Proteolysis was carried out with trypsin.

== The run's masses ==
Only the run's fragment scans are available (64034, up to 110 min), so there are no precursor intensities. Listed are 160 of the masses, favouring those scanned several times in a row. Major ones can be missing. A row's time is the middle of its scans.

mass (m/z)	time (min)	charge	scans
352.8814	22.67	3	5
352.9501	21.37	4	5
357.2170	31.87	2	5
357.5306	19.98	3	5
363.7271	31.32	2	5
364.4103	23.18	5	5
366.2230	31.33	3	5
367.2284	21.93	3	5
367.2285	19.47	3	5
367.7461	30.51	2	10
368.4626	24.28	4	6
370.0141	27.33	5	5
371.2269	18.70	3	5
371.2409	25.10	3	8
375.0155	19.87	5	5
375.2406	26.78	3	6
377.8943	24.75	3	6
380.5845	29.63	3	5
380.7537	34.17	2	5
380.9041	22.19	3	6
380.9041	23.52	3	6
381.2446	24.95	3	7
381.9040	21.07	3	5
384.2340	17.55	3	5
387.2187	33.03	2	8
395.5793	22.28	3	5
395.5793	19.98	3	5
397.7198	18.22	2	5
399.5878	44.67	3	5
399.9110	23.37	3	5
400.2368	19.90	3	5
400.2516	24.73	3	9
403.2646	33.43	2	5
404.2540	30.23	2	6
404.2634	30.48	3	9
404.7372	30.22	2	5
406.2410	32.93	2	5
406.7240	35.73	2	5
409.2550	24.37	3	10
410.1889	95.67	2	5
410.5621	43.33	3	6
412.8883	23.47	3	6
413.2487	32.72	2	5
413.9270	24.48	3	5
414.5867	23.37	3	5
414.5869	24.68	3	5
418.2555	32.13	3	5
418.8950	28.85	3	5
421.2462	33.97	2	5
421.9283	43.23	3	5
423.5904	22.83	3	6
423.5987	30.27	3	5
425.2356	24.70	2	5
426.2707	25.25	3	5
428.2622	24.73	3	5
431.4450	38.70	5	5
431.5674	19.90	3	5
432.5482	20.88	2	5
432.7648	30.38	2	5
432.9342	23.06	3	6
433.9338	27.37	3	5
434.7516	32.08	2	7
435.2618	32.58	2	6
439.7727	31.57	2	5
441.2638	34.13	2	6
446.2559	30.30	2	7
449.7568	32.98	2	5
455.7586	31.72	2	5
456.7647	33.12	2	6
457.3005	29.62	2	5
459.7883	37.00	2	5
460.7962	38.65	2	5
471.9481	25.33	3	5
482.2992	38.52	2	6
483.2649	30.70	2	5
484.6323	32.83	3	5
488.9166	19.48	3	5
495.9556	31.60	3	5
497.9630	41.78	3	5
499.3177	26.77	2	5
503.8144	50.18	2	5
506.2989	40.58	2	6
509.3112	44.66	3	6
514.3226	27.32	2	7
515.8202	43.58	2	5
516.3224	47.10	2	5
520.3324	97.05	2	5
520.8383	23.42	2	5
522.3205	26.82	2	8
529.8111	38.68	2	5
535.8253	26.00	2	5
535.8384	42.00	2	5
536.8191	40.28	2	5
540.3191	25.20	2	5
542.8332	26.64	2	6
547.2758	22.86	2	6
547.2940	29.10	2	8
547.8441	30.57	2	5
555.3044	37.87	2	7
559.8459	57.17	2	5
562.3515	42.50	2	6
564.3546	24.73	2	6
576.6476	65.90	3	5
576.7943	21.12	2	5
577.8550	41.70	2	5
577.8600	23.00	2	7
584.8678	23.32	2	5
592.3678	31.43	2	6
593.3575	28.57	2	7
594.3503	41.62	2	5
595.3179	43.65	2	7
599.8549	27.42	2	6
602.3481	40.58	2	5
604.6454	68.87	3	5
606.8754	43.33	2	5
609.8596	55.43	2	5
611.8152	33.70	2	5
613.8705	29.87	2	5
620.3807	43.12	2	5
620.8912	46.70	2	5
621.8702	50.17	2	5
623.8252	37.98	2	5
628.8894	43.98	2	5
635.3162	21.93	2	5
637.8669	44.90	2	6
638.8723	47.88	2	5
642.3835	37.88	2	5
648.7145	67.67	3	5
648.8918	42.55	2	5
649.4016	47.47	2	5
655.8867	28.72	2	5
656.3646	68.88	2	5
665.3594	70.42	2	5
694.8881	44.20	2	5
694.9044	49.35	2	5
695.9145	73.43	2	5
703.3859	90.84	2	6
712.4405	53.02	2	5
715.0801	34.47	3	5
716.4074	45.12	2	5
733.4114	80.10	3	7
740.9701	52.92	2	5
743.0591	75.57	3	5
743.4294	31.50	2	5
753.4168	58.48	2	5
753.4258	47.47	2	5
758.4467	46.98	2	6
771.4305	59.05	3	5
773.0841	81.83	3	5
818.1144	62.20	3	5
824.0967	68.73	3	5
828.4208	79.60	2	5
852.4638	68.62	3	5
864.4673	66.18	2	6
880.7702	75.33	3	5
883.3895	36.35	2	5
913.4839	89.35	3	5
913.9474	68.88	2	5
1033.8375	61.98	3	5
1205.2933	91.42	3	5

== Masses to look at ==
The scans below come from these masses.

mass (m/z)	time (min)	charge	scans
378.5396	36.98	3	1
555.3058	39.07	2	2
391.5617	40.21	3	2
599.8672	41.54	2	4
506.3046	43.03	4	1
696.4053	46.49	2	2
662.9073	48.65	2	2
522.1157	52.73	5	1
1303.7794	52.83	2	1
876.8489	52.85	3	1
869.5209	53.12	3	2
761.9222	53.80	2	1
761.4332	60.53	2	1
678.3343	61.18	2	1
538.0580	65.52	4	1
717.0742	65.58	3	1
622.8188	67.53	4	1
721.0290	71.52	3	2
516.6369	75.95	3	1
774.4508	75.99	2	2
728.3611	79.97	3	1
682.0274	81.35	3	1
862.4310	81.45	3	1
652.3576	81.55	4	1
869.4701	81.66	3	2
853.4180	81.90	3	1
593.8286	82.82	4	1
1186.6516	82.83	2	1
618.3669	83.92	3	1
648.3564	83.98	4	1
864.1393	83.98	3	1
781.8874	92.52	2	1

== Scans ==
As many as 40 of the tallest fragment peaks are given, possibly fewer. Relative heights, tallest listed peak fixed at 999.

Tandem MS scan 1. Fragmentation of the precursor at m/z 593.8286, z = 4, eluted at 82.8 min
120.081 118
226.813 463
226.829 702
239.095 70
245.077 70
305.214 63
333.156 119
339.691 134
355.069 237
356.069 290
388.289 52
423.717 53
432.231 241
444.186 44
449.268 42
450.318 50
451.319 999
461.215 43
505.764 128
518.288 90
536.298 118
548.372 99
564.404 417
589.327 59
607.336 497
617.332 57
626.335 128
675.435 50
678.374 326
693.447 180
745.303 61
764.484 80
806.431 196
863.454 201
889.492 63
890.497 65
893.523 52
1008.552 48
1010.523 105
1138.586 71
Possible sequences:
1. [TMTpro]-SGSAAQGFQLLDEAELK[TMTpro], almost certain
Peak identities:
  451.319 y1
  564.404 y2
  693.447 y3
  764.484 y4
  893.523 y5
  1008.552 y6
  449.268 b2
  536.298 b3
  607.336 b4
  678.374 b5
  806.431 b6
  863.454 b7
  1010.523 b8
  1138.586 b9
  675.435 y3-H2O
  518.288 b3-H2O
  589.327 precursor-H2O^4
  245.077 int(DE)
  333.156 int(QGF)
  461.215 int(QGFQ)
  120.081 immonium F
  305.214 intact tag

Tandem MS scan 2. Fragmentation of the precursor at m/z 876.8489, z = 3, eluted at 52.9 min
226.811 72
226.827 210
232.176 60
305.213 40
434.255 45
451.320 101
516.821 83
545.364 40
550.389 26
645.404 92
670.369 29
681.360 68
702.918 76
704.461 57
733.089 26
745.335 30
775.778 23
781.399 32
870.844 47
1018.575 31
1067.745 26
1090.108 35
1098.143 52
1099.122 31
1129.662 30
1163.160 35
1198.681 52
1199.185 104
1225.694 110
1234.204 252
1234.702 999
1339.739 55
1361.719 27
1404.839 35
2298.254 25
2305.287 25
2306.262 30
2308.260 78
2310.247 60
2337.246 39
Possible sequences:
1. [TMTpro]-EGVSK[TMTpro]DDAEALK[TMTpro]K[TMTpro] with a sodium ion in place of a proton (+21.982 Da); the site is not settled, about even
Peak identities:
  451.320 y1
  1067.745 y4
  645.404 y6^2
  1404.839 y7
  702.918 y7^2
  1098.143 y12^2
  434.255 b1
  1339.739 b7
  670.369 b7^2
  781.399 b9^2
  870.844 precursor-H2O^3
  305.213 intact tag

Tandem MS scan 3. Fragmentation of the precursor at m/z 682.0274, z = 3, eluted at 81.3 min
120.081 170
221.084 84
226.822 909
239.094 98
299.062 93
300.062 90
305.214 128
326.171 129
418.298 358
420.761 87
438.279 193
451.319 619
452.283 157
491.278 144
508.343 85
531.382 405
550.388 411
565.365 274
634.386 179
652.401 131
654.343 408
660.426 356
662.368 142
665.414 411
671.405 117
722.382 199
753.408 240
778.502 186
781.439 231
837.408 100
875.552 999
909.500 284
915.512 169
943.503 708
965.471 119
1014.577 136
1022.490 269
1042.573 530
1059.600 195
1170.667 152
Possible sequences:
1. [TMTpro]-FLSEQIGQDAAEIYR, almost certain
Peak identities:
  326.171 y5^2
  722.382 y6
  837.408 y7
  965.471 y8
  1022.490 y9
  452.283 b1
  565.365 b2
  652.401 b3
  781.439 b4
  909.500 b5
  634.386 b3-H2O
  120.081 immonium F
  305.214 intact tag

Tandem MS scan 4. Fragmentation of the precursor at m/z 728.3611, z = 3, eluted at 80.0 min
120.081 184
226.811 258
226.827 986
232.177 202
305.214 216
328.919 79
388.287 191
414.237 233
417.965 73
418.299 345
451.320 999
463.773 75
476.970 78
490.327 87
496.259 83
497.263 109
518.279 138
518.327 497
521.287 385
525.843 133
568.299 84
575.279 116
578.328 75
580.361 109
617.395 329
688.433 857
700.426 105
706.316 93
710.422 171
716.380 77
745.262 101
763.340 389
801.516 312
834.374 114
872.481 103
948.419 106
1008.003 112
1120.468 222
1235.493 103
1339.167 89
Possible sequences:
1. [TMTpro]-NVVALFDGDNAGMEAAER, almost certain
Peak identities:
  575.279 y5
  706.316 y6
  763.340 y7
  834.374 y8
  948.419 y9
  1120.468 y11
  1235.493 y12
  518.327 b2
  617.395 b3
  688.433 b4
  801.516 b5
  490.327 a2
  120.081 immonium F
  305.214 intact tag

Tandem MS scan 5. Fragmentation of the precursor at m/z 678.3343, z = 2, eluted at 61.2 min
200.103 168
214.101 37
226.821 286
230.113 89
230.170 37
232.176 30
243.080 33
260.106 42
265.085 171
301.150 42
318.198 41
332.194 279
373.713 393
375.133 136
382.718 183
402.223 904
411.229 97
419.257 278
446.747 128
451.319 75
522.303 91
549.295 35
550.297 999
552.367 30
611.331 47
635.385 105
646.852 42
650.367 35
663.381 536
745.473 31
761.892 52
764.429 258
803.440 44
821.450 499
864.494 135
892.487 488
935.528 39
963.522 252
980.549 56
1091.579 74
Possible sequences:
1. [TMTpro]-NMITGAAQMD, almost certain
Peak identities:
  265.085 y2
  419.257 b1
  550.297 b2
  663.381 b3
  764.429 b4
  821.450 b5
  892.487 b6
  963.522 b7
  1091.579 b8
  375.133 y3-H2O
  803.440 b5-H2O
  522.303 a2
  635.385 a3
  864.494 a6
  935.528 a7
  200.103 int(AQ)
  230.113 int(TGA)
  260.106 int(QM)
  301.150 int(TGAA)

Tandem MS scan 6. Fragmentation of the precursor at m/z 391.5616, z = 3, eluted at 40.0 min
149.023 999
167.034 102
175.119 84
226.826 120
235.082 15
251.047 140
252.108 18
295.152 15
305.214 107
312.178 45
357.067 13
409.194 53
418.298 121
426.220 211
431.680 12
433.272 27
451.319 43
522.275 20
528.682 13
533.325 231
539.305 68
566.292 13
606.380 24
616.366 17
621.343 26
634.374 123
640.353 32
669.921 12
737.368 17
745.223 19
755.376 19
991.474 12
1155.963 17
Possible sequences:
1. [TMTpro]-LN[Deamidated]TINHR, almost certain
Peak identities:
  175.119 y1
  312.178 y2
  426.220 y3
  539.305 y4
  640.353 y5
  755.376 y6
  418.298 b1
  533.325 b2
  634.374 b3
  295.152 y2-NH3
  409.194 y3-NH3
  522.275 y4-NH3
  737.368 y6-H2O
  616.366 b3-H2O
  606.380 a3
  305.214 intact tag

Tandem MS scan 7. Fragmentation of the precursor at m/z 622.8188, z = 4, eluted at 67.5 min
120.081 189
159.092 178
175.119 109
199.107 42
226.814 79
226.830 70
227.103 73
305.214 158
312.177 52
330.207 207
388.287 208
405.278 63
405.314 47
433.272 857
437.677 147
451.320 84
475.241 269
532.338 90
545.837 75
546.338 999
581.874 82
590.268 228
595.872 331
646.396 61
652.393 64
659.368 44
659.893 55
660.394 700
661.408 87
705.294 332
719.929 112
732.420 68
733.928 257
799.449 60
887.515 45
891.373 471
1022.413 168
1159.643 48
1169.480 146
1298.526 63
Possible sequences:
1. [TMTpro]-QPEK[TMTpro]VEFMWDDYHR, almost certain
Peak identities:
  175.119 y1
  312.177 y2
  475.241 y3
  590.268 y4
  705.294 y5
  891.373 y6
  1022.413 y7
  1169.480 y8
  1298.526 y9
  433.272 b1
  659.368 b3
  546.338 b4^2
  595.872 b5^2
  660.394 b6^2
  733.928 b7^2
  799.449 b8^2
  437.677 y6-NH3^2
  405.278 a1
  199.107 int(PE-CO)
  227.103 int(PE)
  887.515 int(PEK[TMTpro]VE)
  120.081 immonium F
  159.092 immonium W
  305.214 intact tag

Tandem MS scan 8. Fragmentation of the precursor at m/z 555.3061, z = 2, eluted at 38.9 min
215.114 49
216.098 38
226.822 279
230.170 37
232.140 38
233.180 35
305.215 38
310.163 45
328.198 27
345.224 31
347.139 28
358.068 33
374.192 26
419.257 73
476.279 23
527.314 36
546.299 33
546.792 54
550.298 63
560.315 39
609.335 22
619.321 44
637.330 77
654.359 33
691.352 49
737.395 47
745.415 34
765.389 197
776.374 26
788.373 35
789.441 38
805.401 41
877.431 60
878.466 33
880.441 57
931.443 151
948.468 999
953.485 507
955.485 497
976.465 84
Possible sequences:
1. [TMTpro]-NMSQIGR, almost certain
Peak identities:
  232.140 y2
  345.224 y3
  560.315 y5
  691.352 y6
  419.257 b1
  550.298 b2
  637.330 b3
  765.389 b4
  878.466 b5
  215.114 y2-NH3
  328.198 y3-NH3
  619.321 b3-H2O
  609.335 a3
  737.395 a4
  546.299 precursor-H2O^2
  546.792 precursor-NH3^2
  347.139 int(MSQ)
  305.215 intact tag

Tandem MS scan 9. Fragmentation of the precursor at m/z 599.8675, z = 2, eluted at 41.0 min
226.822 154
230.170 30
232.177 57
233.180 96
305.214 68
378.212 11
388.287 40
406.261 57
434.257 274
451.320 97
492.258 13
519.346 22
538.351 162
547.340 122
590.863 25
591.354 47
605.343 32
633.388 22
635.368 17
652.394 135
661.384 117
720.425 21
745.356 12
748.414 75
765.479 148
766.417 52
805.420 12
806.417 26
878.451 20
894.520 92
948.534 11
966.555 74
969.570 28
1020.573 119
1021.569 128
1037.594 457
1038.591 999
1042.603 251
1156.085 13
Possible sequences: unassigned

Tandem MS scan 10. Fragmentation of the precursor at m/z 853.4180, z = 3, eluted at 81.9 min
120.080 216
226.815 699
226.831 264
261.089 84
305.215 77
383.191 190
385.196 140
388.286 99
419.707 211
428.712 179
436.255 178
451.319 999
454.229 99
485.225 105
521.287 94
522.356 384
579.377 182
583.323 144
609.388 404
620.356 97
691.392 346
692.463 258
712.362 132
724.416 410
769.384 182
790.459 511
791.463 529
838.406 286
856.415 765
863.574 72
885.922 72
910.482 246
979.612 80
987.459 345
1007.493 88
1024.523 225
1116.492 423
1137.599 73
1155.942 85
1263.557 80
Possible sequences:
1. [TMTpro]-MFEGSMEFSALNGEDSAK[TMTpro], almost certain
Peak identities:
  451.319 y1
  522.356 y2
  609.388 y3
  724.416 y4
  910.482 y6
  1024.523 y7
  1137.599 y8
  436.255 b1
  583.323 b2
  712.362 b3
  769.384 b4
  856.415 b5
  987.459 b6
  1116.492 b7
  1263.557 b8
  1007.493 y7-NH3
  838.406 b5-H2O
  261.089 int(ME)
  120.080 immonium F
  305.215 intact tag
Likely also present: [TMTpro]-SEVAVPGIDASTFDGIIQK[TMTpro], charge 3, m/z 852.48; its peaks: b2 521.287, y2 579.377, b3 620.356, b4 691.392, y3 692.463, b5 790.459

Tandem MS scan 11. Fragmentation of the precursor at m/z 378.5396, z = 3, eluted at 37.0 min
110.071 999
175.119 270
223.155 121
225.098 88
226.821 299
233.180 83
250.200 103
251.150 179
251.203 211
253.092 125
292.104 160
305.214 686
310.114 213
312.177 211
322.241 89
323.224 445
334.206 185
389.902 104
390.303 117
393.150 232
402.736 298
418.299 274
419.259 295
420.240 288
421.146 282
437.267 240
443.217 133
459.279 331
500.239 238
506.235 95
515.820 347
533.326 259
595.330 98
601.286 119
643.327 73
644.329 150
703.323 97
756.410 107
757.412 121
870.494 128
Possible sequences:
1. [TMTpro]-LDTGMHR, almost certain
Peak identities:
  175.119 y1
  312.177 y2
  443.217 y3
  500.239 y4
  601.286 y5
  418.299 b1
  533.326 b2
  390.303 a1
  110.071 immonium H
  305.214 intact tag

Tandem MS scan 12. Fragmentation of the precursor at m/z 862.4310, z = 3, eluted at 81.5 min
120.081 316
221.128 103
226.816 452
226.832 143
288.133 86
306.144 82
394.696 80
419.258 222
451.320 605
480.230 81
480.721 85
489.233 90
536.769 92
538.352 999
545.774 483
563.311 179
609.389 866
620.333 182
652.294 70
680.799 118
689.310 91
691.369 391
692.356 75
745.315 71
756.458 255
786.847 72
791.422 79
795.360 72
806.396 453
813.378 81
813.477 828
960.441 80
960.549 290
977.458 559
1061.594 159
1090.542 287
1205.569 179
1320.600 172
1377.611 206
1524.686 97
Possible sequences:
1. [TMTpro]-NGSGADGNLDN[Deamidated]GFTFGFASK[TMTpro], almost certain
Peak identities:
  451.320 y1
  538.352 y2
  609.389 y3
  756.458 y4
  813.477 y5
  960.549 y6
  1061.594 y7
  419.258 b1
  563.311 b3
  620.333 b4
  691.369 b5
  806.396 b6
  977.458 b8
  1090.542 b9
  1205.569 b10
  1320.600 b11
  1377.611 b12
  1524.686 b13
  960.441 b8-NH3
  288.133 int(GFT-H2O)
  306.144 int(GFT)
  120.081 immonium F

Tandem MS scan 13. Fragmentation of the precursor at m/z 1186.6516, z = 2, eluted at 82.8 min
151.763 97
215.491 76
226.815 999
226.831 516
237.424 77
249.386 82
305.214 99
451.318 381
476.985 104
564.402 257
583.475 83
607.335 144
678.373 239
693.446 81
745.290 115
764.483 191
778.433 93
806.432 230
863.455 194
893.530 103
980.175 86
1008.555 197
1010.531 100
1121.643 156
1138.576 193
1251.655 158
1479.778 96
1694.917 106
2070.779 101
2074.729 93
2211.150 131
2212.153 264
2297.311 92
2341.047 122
Same neutral mass as scan 1, at another charge and at about the same time. The peaks in common include scan 1's b8, b9, y1, y2, y3, y4, y5 and y6.
Possible sequences:
1. [TMTpro]-SGSAAQGFQLLDEAELK[TMTpro], almost certain
Peak identities:
  451.318 y1
  564.402 y2
  693.446 y3
  764.483 y4
  893.530 y5
  1008.555 y6
  1121.643 y7
  1694.917 y12
  607.335 b4
  678.373 b5
  806.432 b6
  863.455 b7
  1010.531 b8
  1138.576 b9
  1251.655 b10
  1479.778 b12
  778.433 a6
  305.214 intact tag

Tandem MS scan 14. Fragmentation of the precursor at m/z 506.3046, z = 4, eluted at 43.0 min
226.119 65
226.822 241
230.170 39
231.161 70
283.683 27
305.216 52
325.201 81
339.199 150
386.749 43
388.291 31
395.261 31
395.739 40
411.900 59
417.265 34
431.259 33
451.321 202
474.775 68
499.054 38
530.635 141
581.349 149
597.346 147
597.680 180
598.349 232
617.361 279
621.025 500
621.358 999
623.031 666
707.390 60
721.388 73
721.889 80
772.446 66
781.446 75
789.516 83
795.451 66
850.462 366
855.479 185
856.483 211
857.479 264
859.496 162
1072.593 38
Possible sequences:
1. [TMTpro]-RSELASERPQIK[TMTpro], almost certain
Peak identities:
  451.321 y1
  789.516 y4
  395.261 y4^2
  581.349 y7^2
  781.446 y11^2
  231.161 b1^2
  339.199 b3^2
  395.739 b4^2
  431.259 b5^2
  474.775 b6^2
  411.900 b8^3
  386.749 y4-NH3^2
  772.446 y11-H2O^2
  721.388 b10-NH3^2
  305.216 intact tag
  721.889 b10-NH3^2 isotope

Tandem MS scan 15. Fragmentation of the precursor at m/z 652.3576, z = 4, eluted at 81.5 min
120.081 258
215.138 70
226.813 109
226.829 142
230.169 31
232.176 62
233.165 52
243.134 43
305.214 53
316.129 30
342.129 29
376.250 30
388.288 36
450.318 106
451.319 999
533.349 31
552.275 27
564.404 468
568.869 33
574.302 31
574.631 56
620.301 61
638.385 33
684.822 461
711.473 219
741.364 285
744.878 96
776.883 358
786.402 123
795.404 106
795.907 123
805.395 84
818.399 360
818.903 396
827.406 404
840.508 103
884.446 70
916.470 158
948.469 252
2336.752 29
Possible sequences:
1. [TMTpro]-ASTM[Oxidation]GDREAELATLEFLK[TMTpro], almost certain
Peak identities:
  451.319 y1
  564.404 y2
  711.473 y3
  840.508 y4
  376.250 b1
  620.301 b9^2
  684.822 b10^2
  741.364 b11^2
  776.883 b12^2
  827.406 b13^2
  948.469 b15^2
  818.399 b13-H2O^2
  215.138 int(TL)
  243.134 int(EL)
  120.081 immonium F
  305.214 intact tag
  818.903 b13-H2O^2 isotope

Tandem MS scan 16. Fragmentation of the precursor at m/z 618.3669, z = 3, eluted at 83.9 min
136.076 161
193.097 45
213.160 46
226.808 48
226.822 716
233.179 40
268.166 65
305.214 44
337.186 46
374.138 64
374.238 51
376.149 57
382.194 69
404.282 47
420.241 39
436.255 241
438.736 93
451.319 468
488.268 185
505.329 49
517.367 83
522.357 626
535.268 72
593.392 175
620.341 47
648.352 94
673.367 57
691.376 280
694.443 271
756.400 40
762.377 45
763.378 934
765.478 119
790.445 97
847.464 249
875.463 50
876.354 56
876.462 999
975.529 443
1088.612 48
Possible sequences:
1. [TMTpro]-DDLN[Deamidated]LVLATAAK[TMTpro], almost certain
Peak identities:
  451.319 y1
  522.357 y2
  593.392 y3
  694.443 y4
  765.478 y5
  420.241 b1
  535.268 b2
  648.352 b3
  763.378 b4
  876.462 b5
  975.529 b6
  1088.612 b7
  505.329 y2-NH3
  374.238 y5-H2O^2
  213.160 int(LV)
  305.214 intact tag

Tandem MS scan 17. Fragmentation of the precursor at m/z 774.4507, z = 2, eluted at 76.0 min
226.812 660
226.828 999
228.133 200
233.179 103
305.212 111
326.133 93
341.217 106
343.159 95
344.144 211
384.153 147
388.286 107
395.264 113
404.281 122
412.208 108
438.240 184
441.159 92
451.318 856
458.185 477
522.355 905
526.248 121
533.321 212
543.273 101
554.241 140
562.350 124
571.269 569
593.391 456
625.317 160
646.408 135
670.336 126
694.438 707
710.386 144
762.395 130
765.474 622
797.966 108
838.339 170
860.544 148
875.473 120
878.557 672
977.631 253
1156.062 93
Relative to scan 16, the neutral mass is about 305.19 Da lighter. The peaks in common include scan 16's y1, y2, y3, y4 and y5. Moved by the same mass: that scan's b4 to 458.185, b5 to 571.269, b6 to 670.336.
Possible sequences:
1. DDLNLVLATAAK[TMTpro], almost certain
Peak identities:
  451.318 y1
  522.355 y2
  593.391 y3
  694.438 y4
  765.474 y5
  878.557 y6
  977.631 y7
  344.144 b3
  458.185 b4
  571.269 b5
  670.336 b6
  860.544 y6-H2O
  326.133 b3-H2O
  441.159 b4-NH3
  554.241 b5-NH3
  543.273 a5
  228.133 int(LN)
  341.217 int(LNL)
  343.159 int(DLN)
  305.212 intact tag

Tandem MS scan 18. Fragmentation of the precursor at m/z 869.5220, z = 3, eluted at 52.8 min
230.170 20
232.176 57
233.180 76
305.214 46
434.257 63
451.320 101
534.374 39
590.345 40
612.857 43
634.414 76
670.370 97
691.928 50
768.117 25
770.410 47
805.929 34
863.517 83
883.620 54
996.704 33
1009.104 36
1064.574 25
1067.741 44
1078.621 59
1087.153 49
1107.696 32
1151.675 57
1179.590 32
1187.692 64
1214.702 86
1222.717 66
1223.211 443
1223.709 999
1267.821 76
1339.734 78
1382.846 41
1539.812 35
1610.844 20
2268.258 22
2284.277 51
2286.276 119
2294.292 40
Possible sequences:
1. [TMTpro]-EGVSK[TMTpro]DDAEALK[TMTpro]K[TMTpro], almost certain
Peak identities:
  451.320 y1
  883.620 y2
  996.704 y3
  1067.741 y4
  534.374 y4^2
  1267.821 y6
  634.414 y6^2
  1382.846 y7
  691.928 y7^2
  1009.104 y10^2
  1087.153 y12^2
  434.257 b1
  590.345 b3
  612.857 b6^2
  1339.734 b7
  670.370 b7^2
  1539.812 b9
  770.410 b9^2
  1610.844 b10
  805.929 b10^2
  1078.621 b12^2
  863.517 precursor-H2O^3
  305.214 intact tag

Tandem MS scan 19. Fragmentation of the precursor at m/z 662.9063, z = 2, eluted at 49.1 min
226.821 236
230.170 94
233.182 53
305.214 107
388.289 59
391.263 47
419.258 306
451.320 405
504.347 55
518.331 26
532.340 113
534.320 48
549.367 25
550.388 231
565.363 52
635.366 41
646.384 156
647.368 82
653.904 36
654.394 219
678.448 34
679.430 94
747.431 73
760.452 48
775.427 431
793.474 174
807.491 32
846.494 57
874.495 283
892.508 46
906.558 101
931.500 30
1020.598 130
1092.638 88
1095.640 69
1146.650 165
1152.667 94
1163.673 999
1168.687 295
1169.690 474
Possible sequences:
1. [TMTpro]-GGVEINK[TMTpro], more likely than not
Peak identities:
  451.320 y1
  565.363 y2
  678.448 y3
  807.491 y4
  906.558 y5
  419.258 b2
  518.331 b3
  647.368 b4
  760.452 b5
  874.495 b6
  391.263 a2
  653.904 precursor-H2O^2
  654.394 precursor-NH3^2
  305.214 intact tag

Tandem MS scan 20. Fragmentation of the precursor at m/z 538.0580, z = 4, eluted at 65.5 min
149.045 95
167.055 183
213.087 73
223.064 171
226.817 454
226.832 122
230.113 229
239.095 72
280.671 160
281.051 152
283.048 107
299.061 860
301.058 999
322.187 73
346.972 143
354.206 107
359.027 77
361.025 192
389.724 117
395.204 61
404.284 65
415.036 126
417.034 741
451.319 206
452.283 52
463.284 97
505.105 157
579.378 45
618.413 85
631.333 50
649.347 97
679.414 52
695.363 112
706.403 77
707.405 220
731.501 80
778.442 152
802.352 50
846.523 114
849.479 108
Possible sequences:
1. [TMTpro]-ENTLQQAVGLPDQK[TMTpro], about even
Peak identities:
  451.319 y1
  579.378 y2
  649.347 b3
  849.479 y13-H2O^2
  631.333 b3-H2O

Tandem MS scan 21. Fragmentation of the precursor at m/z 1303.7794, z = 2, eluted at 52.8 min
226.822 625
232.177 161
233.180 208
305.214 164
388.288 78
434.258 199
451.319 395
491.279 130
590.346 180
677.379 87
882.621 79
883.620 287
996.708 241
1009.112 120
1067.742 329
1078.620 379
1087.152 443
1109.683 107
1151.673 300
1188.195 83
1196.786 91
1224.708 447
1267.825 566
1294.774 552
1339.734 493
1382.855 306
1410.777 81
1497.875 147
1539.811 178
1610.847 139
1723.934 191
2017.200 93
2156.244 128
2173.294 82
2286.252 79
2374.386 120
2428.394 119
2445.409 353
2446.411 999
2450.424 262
Same neutral mass as scan 18, at another charge and at about the same time. The peaks in common include scan 18's y1, y2, y3, y4, y6, y7, y10^2 and y12^2.
Possible sequences:
1. [TMTpro]-EGVSK[TMTpro]DDAEALK[TMTpro]K[TMTpro], almost certain
Peak identities:
  451.319 y1
  883.620 y2
  996.708 y3
  1067.742 y4
  1196.786 y5
  1267.825 y6
  1382.855 y7
  1497.875 y8
  2017.200 y10
  1009.112 y10^2
  2173.294 y12
  1087.152 y12^2
  434.258 b1
  491.279 b2
  590.346 b3
  677.379 b4
  1109.683 b5
  1224.708 b6
  1339.734 b7
  1410.777 b8
  1539.811 b9
  1610.847 b10
  1723.934 b11
  2156.244 b12
  1078.620 b12^2
  1294.774 precursor-H2O^2
  305.214 intact tag

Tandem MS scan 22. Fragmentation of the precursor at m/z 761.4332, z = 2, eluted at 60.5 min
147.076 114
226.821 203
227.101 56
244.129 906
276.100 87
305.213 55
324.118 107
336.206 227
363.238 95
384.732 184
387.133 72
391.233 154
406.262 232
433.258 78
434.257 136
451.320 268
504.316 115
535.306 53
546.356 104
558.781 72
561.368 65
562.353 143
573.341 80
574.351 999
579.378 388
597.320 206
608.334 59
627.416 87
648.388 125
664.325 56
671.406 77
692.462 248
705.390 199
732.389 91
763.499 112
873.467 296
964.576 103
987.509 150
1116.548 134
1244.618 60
Possible sequences:
1. [TMTpro]-TPAPPPVLSNPQ, almost certain
Peak identities:
  147.076 y1
  244.129 y2
  406.262 b1
  574.351 b3
  671.406 b4
  964.576 b7
  227.101 y2-NH3
  546.356 a3
  391.233 int(PPPV)
  504.316 int(PPPVL)
  305.213 intact tag
Likely also present: [TMTpro]-EYYLNEQM[Oxidation]QAIQK[TMTpro], charge 3, m/z 761.40; its peaks: y1 451.320, y2 579.378, b2 597.320, y3 692.462, y4 763.499, b4 873.467, b5 987.509, b6 1116.548, b7 1244.618

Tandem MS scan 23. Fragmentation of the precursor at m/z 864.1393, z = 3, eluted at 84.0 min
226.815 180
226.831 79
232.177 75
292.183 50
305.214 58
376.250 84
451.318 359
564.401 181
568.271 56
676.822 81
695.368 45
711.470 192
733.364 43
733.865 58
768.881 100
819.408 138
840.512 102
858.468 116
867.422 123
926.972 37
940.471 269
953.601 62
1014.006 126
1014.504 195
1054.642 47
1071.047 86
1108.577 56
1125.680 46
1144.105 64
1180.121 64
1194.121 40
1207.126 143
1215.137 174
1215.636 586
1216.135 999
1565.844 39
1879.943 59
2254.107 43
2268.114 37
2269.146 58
Compared with scan 15, this peptide measures about 16.01 Da lighter. Recurring here: that scan's b1, y1, y2, y3 and y4. Shifted by that mass, divided by the ion's charge: scan 15's b10^2 to 676.822, b11^2 to 733.364, b12^2 to 768.881, b13^2 to 819.408, b15^2 to 940.471.
Possible sequences:
1. [TMTpro]-ASTMGDREAELATLEFLK[TMTpro], almost certain
Peak identities:
  451.318 y1
  564.401 y2
  711.470 y3
  840.512 y4
  953.601 y5
  1054.642 y6
  1125.680 y7
  376.250 b1
  695.368 b4
  867.422 b6
  676.822 b10^2
  733.364 b11^2
  768.881 b12^2
  819.408 b13^2
  1879.943 b15
  940.471 b15^2
  1014.006 b16^2
  568.271 b8-NH3^2
  858.468 precursor-NH3^3
  305.214 intact tag
  733.865 b11^2 isotope
  1014.504 b16^2 isotope

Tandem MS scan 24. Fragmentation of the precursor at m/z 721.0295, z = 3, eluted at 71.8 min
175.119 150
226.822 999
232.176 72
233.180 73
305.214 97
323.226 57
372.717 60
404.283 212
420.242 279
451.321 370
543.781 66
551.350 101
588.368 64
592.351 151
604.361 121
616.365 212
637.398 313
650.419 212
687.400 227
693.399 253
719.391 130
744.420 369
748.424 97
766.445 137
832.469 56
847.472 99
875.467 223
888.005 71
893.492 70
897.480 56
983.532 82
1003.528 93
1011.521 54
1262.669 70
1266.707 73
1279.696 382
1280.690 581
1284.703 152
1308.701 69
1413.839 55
Possible sequences:
1. [TMTpro]-DPVAGMQM[Oxidation]NMEWK[TMTpro], almost certain
Peak identities:
  451.321 y1
  637.398 y2
  766.445 y3
  897.480 y4
  1011.521 y5
  420.242 b1
  616.365 b3
  687.400 b4
  744.420 b5
  875.467 b6
  1003.528 b7
  748.424 y3-H2O
  588.368 a3
  847.472 a6
  305.214 intact tag

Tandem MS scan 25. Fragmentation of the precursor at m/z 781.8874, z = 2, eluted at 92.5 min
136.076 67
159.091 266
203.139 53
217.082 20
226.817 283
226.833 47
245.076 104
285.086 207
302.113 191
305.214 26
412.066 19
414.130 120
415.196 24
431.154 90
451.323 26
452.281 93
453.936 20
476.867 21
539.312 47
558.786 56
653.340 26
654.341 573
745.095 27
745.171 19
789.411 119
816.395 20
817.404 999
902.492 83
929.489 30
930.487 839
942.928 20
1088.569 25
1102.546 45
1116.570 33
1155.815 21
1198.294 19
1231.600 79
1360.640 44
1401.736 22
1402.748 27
Possible sequences:
1. [TMTpro]-FSDYIWDELA, almost certain
Peak identities:
  203.139 y2
  452.281 b1
  539.312 b2
  654.341 b3
  817.404 b4
  930.487 b5
  1116.570 b6
  1231.600 b7
  1360.640 b8
  789.411 a4
  902.492 a5
  1088.569 a6
  217.082 int(DE-CO)
  245.076 int(DE)
  302.113 int(WD)
  415.196 int(IWD)
  431.154 int(WDE)
  136.076 immonium Y
  159.091 immonium W
  305.214 intact tag

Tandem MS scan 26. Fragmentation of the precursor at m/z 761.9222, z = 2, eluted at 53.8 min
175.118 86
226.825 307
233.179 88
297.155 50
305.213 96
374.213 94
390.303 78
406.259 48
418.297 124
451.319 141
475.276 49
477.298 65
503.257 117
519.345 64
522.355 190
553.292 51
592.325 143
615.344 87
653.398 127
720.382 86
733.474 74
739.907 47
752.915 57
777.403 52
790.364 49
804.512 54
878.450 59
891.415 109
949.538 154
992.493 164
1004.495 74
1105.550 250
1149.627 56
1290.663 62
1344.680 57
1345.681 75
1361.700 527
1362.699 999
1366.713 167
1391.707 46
Possible sequences:
1. [TMTpro]-LTLTASEEQAR, almost certain
Peak identities:
  175.118 y1
  374.213 y3
  503.257 y4
  790.364 y7
  891.415 y8
  1004.495 y9
  1105.550 y10
  418.297 b1
  519.345 b2
  733.474 b4
  804.512 b5
  1149.627 b8
  390.303 a1
  752.915 precursor-H2O^2
  305.213 intact tag
Likely also present: [TMTpro]-TADQGTNIQTPAQMAK[TMTpro], charge 3, m/z 761.75; its peaks: y1 451.319, b2 477.298, y2 522.355, b3 592.325, y3 653.398, b4 720.382, b5 777.403, b6 878.450, y6 949.538, b7 992.493

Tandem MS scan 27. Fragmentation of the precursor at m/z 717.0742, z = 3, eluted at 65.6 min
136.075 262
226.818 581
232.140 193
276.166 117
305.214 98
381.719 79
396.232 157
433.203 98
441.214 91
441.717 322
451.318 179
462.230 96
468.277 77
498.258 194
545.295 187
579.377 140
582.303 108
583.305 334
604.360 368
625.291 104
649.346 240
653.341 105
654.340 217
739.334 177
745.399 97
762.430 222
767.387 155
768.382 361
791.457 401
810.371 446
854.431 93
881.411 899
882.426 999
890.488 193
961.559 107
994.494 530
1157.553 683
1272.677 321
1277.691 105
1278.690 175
Possible sequences:
1. [TMTpro]-ENTLQQAVGLPDQK[TMTpro], almost certain
Peak identities:
  451.318 y1
  579.377 y2
  791.457 y4
  396.232 y4^2
  961.559 y6
  649.346 b3
  762.430 b4
  890.488 b5
  745.399 b4-NH3
  305.214 intact tag
Likely also present: [TMTpro]-YDANNIYLAANYGETR, charge 3, m/z 718.02; its peaks: y2 276.166, y4 462.230, b2 583.305, y5 625.291, b3 654.340, y6 739.334, b4 768.382, y7 810.371, y8 881.411, b5 882.426, y9 994.494, y10 1157.553

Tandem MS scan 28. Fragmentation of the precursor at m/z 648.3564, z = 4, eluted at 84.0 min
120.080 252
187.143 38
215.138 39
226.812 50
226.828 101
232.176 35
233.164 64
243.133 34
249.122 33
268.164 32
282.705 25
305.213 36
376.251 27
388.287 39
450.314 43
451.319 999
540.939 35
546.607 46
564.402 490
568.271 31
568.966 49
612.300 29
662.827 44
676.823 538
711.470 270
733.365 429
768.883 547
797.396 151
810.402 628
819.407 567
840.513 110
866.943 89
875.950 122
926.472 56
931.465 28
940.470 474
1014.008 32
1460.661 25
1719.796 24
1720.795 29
The same neutral mass as scan 23, at another charge and at about the same time. Shared peaks include that scan's b12^2, b13^2, b15^2, b16^2, y1, y2, y3 and y4.
Possible sequences:
1. [TMTpro]-ASTMGDREAELATLEFLK[TMTpro], almost certain
Peak identities:
  451.319 y1
  564.402 y2
  282.705 y2^2
  711.470 y3
  840.513 y4
  376.251 b1
  612.300 b9^2
  676.823 b10^2
  733.365 b11^2
  768.883 b12^2
  819.407 b13^2
  875.950 b14^2
  940.470 b15^2
  1014.008 b16^2
  568.271 b8-NH3^2
  810.402 b13-H2O^2
  866.943 b14-H2O^2
  931.465 b15-H2O^2
  187.143 int(TL-CO)
  215.138 int(TL)
  243.133 int(EL)
  120.080 immonium F
  305.213 intact tag

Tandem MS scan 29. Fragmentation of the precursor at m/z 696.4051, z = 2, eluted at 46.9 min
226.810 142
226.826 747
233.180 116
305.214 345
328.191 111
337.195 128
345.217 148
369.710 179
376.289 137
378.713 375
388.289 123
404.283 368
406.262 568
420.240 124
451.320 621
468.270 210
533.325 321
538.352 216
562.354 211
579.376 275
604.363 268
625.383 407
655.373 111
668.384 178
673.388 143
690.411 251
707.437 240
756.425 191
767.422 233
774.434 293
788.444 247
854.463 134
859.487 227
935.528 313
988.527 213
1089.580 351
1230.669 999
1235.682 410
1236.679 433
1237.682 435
Possible sequences:
1. [TMTpro]-VEAYSSK[TMTpro], almost certain
Peak identities:
  451.320 y1
  538.352 y2
  625.383 y3
  788.444 y4
  859.487 y5
  988.527 y6
  404.283 b1
  533.325 b2
  604.363 b3
  767.422 b4
  854.463 b5
  376.289 a1
  305.214 intact tag

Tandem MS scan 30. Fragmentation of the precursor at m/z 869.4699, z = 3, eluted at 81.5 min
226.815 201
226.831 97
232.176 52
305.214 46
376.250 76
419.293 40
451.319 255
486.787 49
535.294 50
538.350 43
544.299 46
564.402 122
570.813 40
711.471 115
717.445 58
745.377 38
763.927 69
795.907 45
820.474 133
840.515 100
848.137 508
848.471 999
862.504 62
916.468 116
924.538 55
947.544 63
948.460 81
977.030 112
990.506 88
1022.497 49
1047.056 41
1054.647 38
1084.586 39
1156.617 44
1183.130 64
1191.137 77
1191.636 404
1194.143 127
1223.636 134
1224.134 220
Same neutral mass as scan 15, in a different charge state and at about the same time. Recurring here: that scan's b1, b15^2, y1, y2, y3 and y4.
Possible sequences:
1. [TMTpro]-ASTM[Oxidation]GDREAELATLEFLK[TMTpro], highly likely
Peak identities:
  451.319 y1
  564.402 y2
  711.471 y3
  840.515 y4
  1054.647 y6
  862.504 y12^2
  376.250 b1
  948.460 b15^2
  1022.497 b7-NH3
  848.137 precursor-CH4SO^3
  305.214 intact tag
  848.471 precursor-CH4SO^3 isotope

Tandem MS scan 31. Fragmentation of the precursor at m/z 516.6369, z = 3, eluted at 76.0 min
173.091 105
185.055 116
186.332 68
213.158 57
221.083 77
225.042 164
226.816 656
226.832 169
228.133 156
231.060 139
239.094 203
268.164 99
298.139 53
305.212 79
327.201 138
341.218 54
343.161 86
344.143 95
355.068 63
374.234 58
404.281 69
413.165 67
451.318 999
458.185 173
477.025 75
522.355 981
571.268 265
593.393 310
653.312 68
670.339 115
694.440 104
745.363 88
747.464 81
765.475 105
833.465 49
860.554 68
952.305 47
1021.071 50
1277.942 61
Same neutral mass as scan 17, in a different charge state and at about the same time. Recurring here: that scan's b4, b5, b6, y1, y2, y3, y4 and y5.
Possible sequences:
1. DDLNLVLATAAK[TMTpro], almost certain
Peak identities:
  451.318 y1
  522.355 y2
  593.393 y3
  694.440 y4
  765.475 y5
  231.060 b2
  344.143 b3
  458.185 b4
  571.268 b5
  670.339 b6
  747.464 y5-H2O
  374.234 y5-H2O^2
  860.554 y6-H2O
  653.312 b6-NH3
  173.091 int(AT)
  213.158 int(LV)
  228.133 int(LN)
  327.201 int(NLV)
  341.218 int(LNL)
  343.161 int(DLN)
  305.212 intact tag

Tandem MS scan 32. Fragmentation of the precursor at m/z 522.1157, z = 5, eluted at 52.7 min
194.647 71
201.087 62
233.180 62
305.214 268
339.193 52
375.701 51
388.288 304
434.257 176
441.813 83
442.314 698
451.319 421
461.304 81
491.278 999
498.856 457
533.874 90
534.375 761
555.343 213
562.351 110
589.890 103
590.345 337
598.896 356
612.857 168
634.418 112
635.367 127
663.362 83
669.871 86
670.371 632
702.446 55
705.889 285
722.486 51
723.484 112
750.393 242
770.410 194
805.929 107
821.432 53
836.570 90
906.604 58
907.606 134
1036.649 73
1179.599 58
Same neutral mass as scan 18, at another charge and at about the same time. The peaks in common include scan 18's b3, b6^2, b7^2, b9^2, b10^2, y1, y4^2 and y6^2.
Possible sequences:
1. [TMTpro]-EGVSK[TMTpro]DDAEALK[TMTpro]K[TMTpro], almost certain
Peak identities:
  451.319 y1
  442.314 y2^2
  498.856 y3^2
  534.375 y4^2
  598.896 y5^2
  634.418 y6^2
  434.257 b1
  491.278 b2
  590.345 b3
  555.343 b5^2
  612.857 b6^2
  670.371 b7^2
  705.889 b8^2
  770.410 b9^2
  805.929 b10^2
  589.890 y5-H2O^2
  562.351 a3
  201.087 int(AE)
  635.367 int(SK[TMTpro]D)
  663.362 int(K[TMTpro]DD)
  750.393 int(SK[TMTpro]DD)
  305.214 intact tag

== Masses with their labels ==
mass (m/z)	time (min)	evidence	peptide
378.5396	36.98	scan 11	[TMTpro]-LDTGMHR
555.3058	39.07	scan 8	[TMTpro]-NMSQIGR
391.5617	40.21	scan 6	[TMTpro]-LN[Deamidated]TINHR
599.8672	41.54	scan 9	not assigned
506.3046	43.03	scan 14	[TMTpro]-RSELASERPQIK[TMTpro]
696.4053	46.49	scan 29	[TMTpro]-VEAYSSK[TMTpro]
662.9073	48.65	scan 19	[TMTpro]-GGVEINK[TMTpro] (uncertain)
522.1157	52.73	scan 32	[TMTpro]-EGVSK[TMTpro]DDAEALK[TMTpro]K[TMTpro]
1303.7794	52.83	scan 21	[TMTpro]-EGVSK[TMTpro]DDAEALK[TMTpro]K[TMTpro]
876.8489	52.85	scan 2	[TMTpro]-EGVSK[TMTpro]DDAEALK[TMTpro]K[TMTpro] and a sodium ion in place of a proton (+21.982 Da), position not fixed by the fragments (only a guess)
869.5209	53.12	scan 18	[TMTpro]-EGVSK[TMTpro]DDAEALK[TMTpro]K[TMTpro]
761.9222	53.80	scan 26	[TMTpro]-LTLTASEEQAR
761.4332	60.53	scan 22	[TMTpro]-TPAPPPVLSNPQ
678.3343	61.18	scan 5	[TMTpro]-NMITGAAQMD
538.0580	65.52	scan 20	[TMTpro]-ENTLQQAVGLPDQK[TMTpro] (uncertain)
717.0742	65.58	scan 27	[TMTpro]-ENTLQQAVGLPDQK[TMTpro]
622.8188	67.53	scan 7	[TMTpro]-QPEK[TMTpro]VEFMWDDYHR
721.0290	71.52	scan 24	[TMTpro]-DPVAGMQM[Oxidation]NMEWK[TMTpro]
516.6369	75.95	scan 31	DDLNLVLATAAK[TMTpro]
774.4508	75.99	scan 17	DDLNLVLATAAK[TMTpro]
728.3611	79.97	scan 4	[TMTpro]-NVVALFDGDNAGMEAAER
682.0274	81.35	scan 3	[TMTpro]-FLSEQIGQDAAEIYR
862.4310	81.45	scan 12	[TMTpro]-NGSGADGNLDN[Deamidated]GFTFGFASK[TMTpro]
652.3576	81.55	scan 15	[TMTpro]-ASTM[Oxidation]GDREAELATLEFLK[TMTpro]
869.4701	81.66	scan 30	[TMTpro]-ASTM[Oxidation]GDREAELATLEFLK[TMTpro]
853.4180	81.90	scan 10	[TMTpro]-MFEGSMEFSALNGEDSAK[TMTpro]
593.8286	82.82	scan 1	[TMTpro]-SGSAAQGFQLLDEAELK[TMTpro]
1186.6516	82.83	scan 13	[TMTpro]-SGSAAQGFQLLDEAELK[TMTpro]
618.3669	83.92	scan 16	[TMTpro]-DDLN[Deamidated]LVLATAAK[TMTpro]
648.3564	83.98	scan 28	[TMTpro]-ASTMGDREAELATLEFLK[TMTpro]
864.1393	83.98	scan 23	[TMTpro]-ASTMGDREAELATLEFLK[TMTpro]
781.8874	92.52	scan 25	[TMTpro]-FSDYIWDELA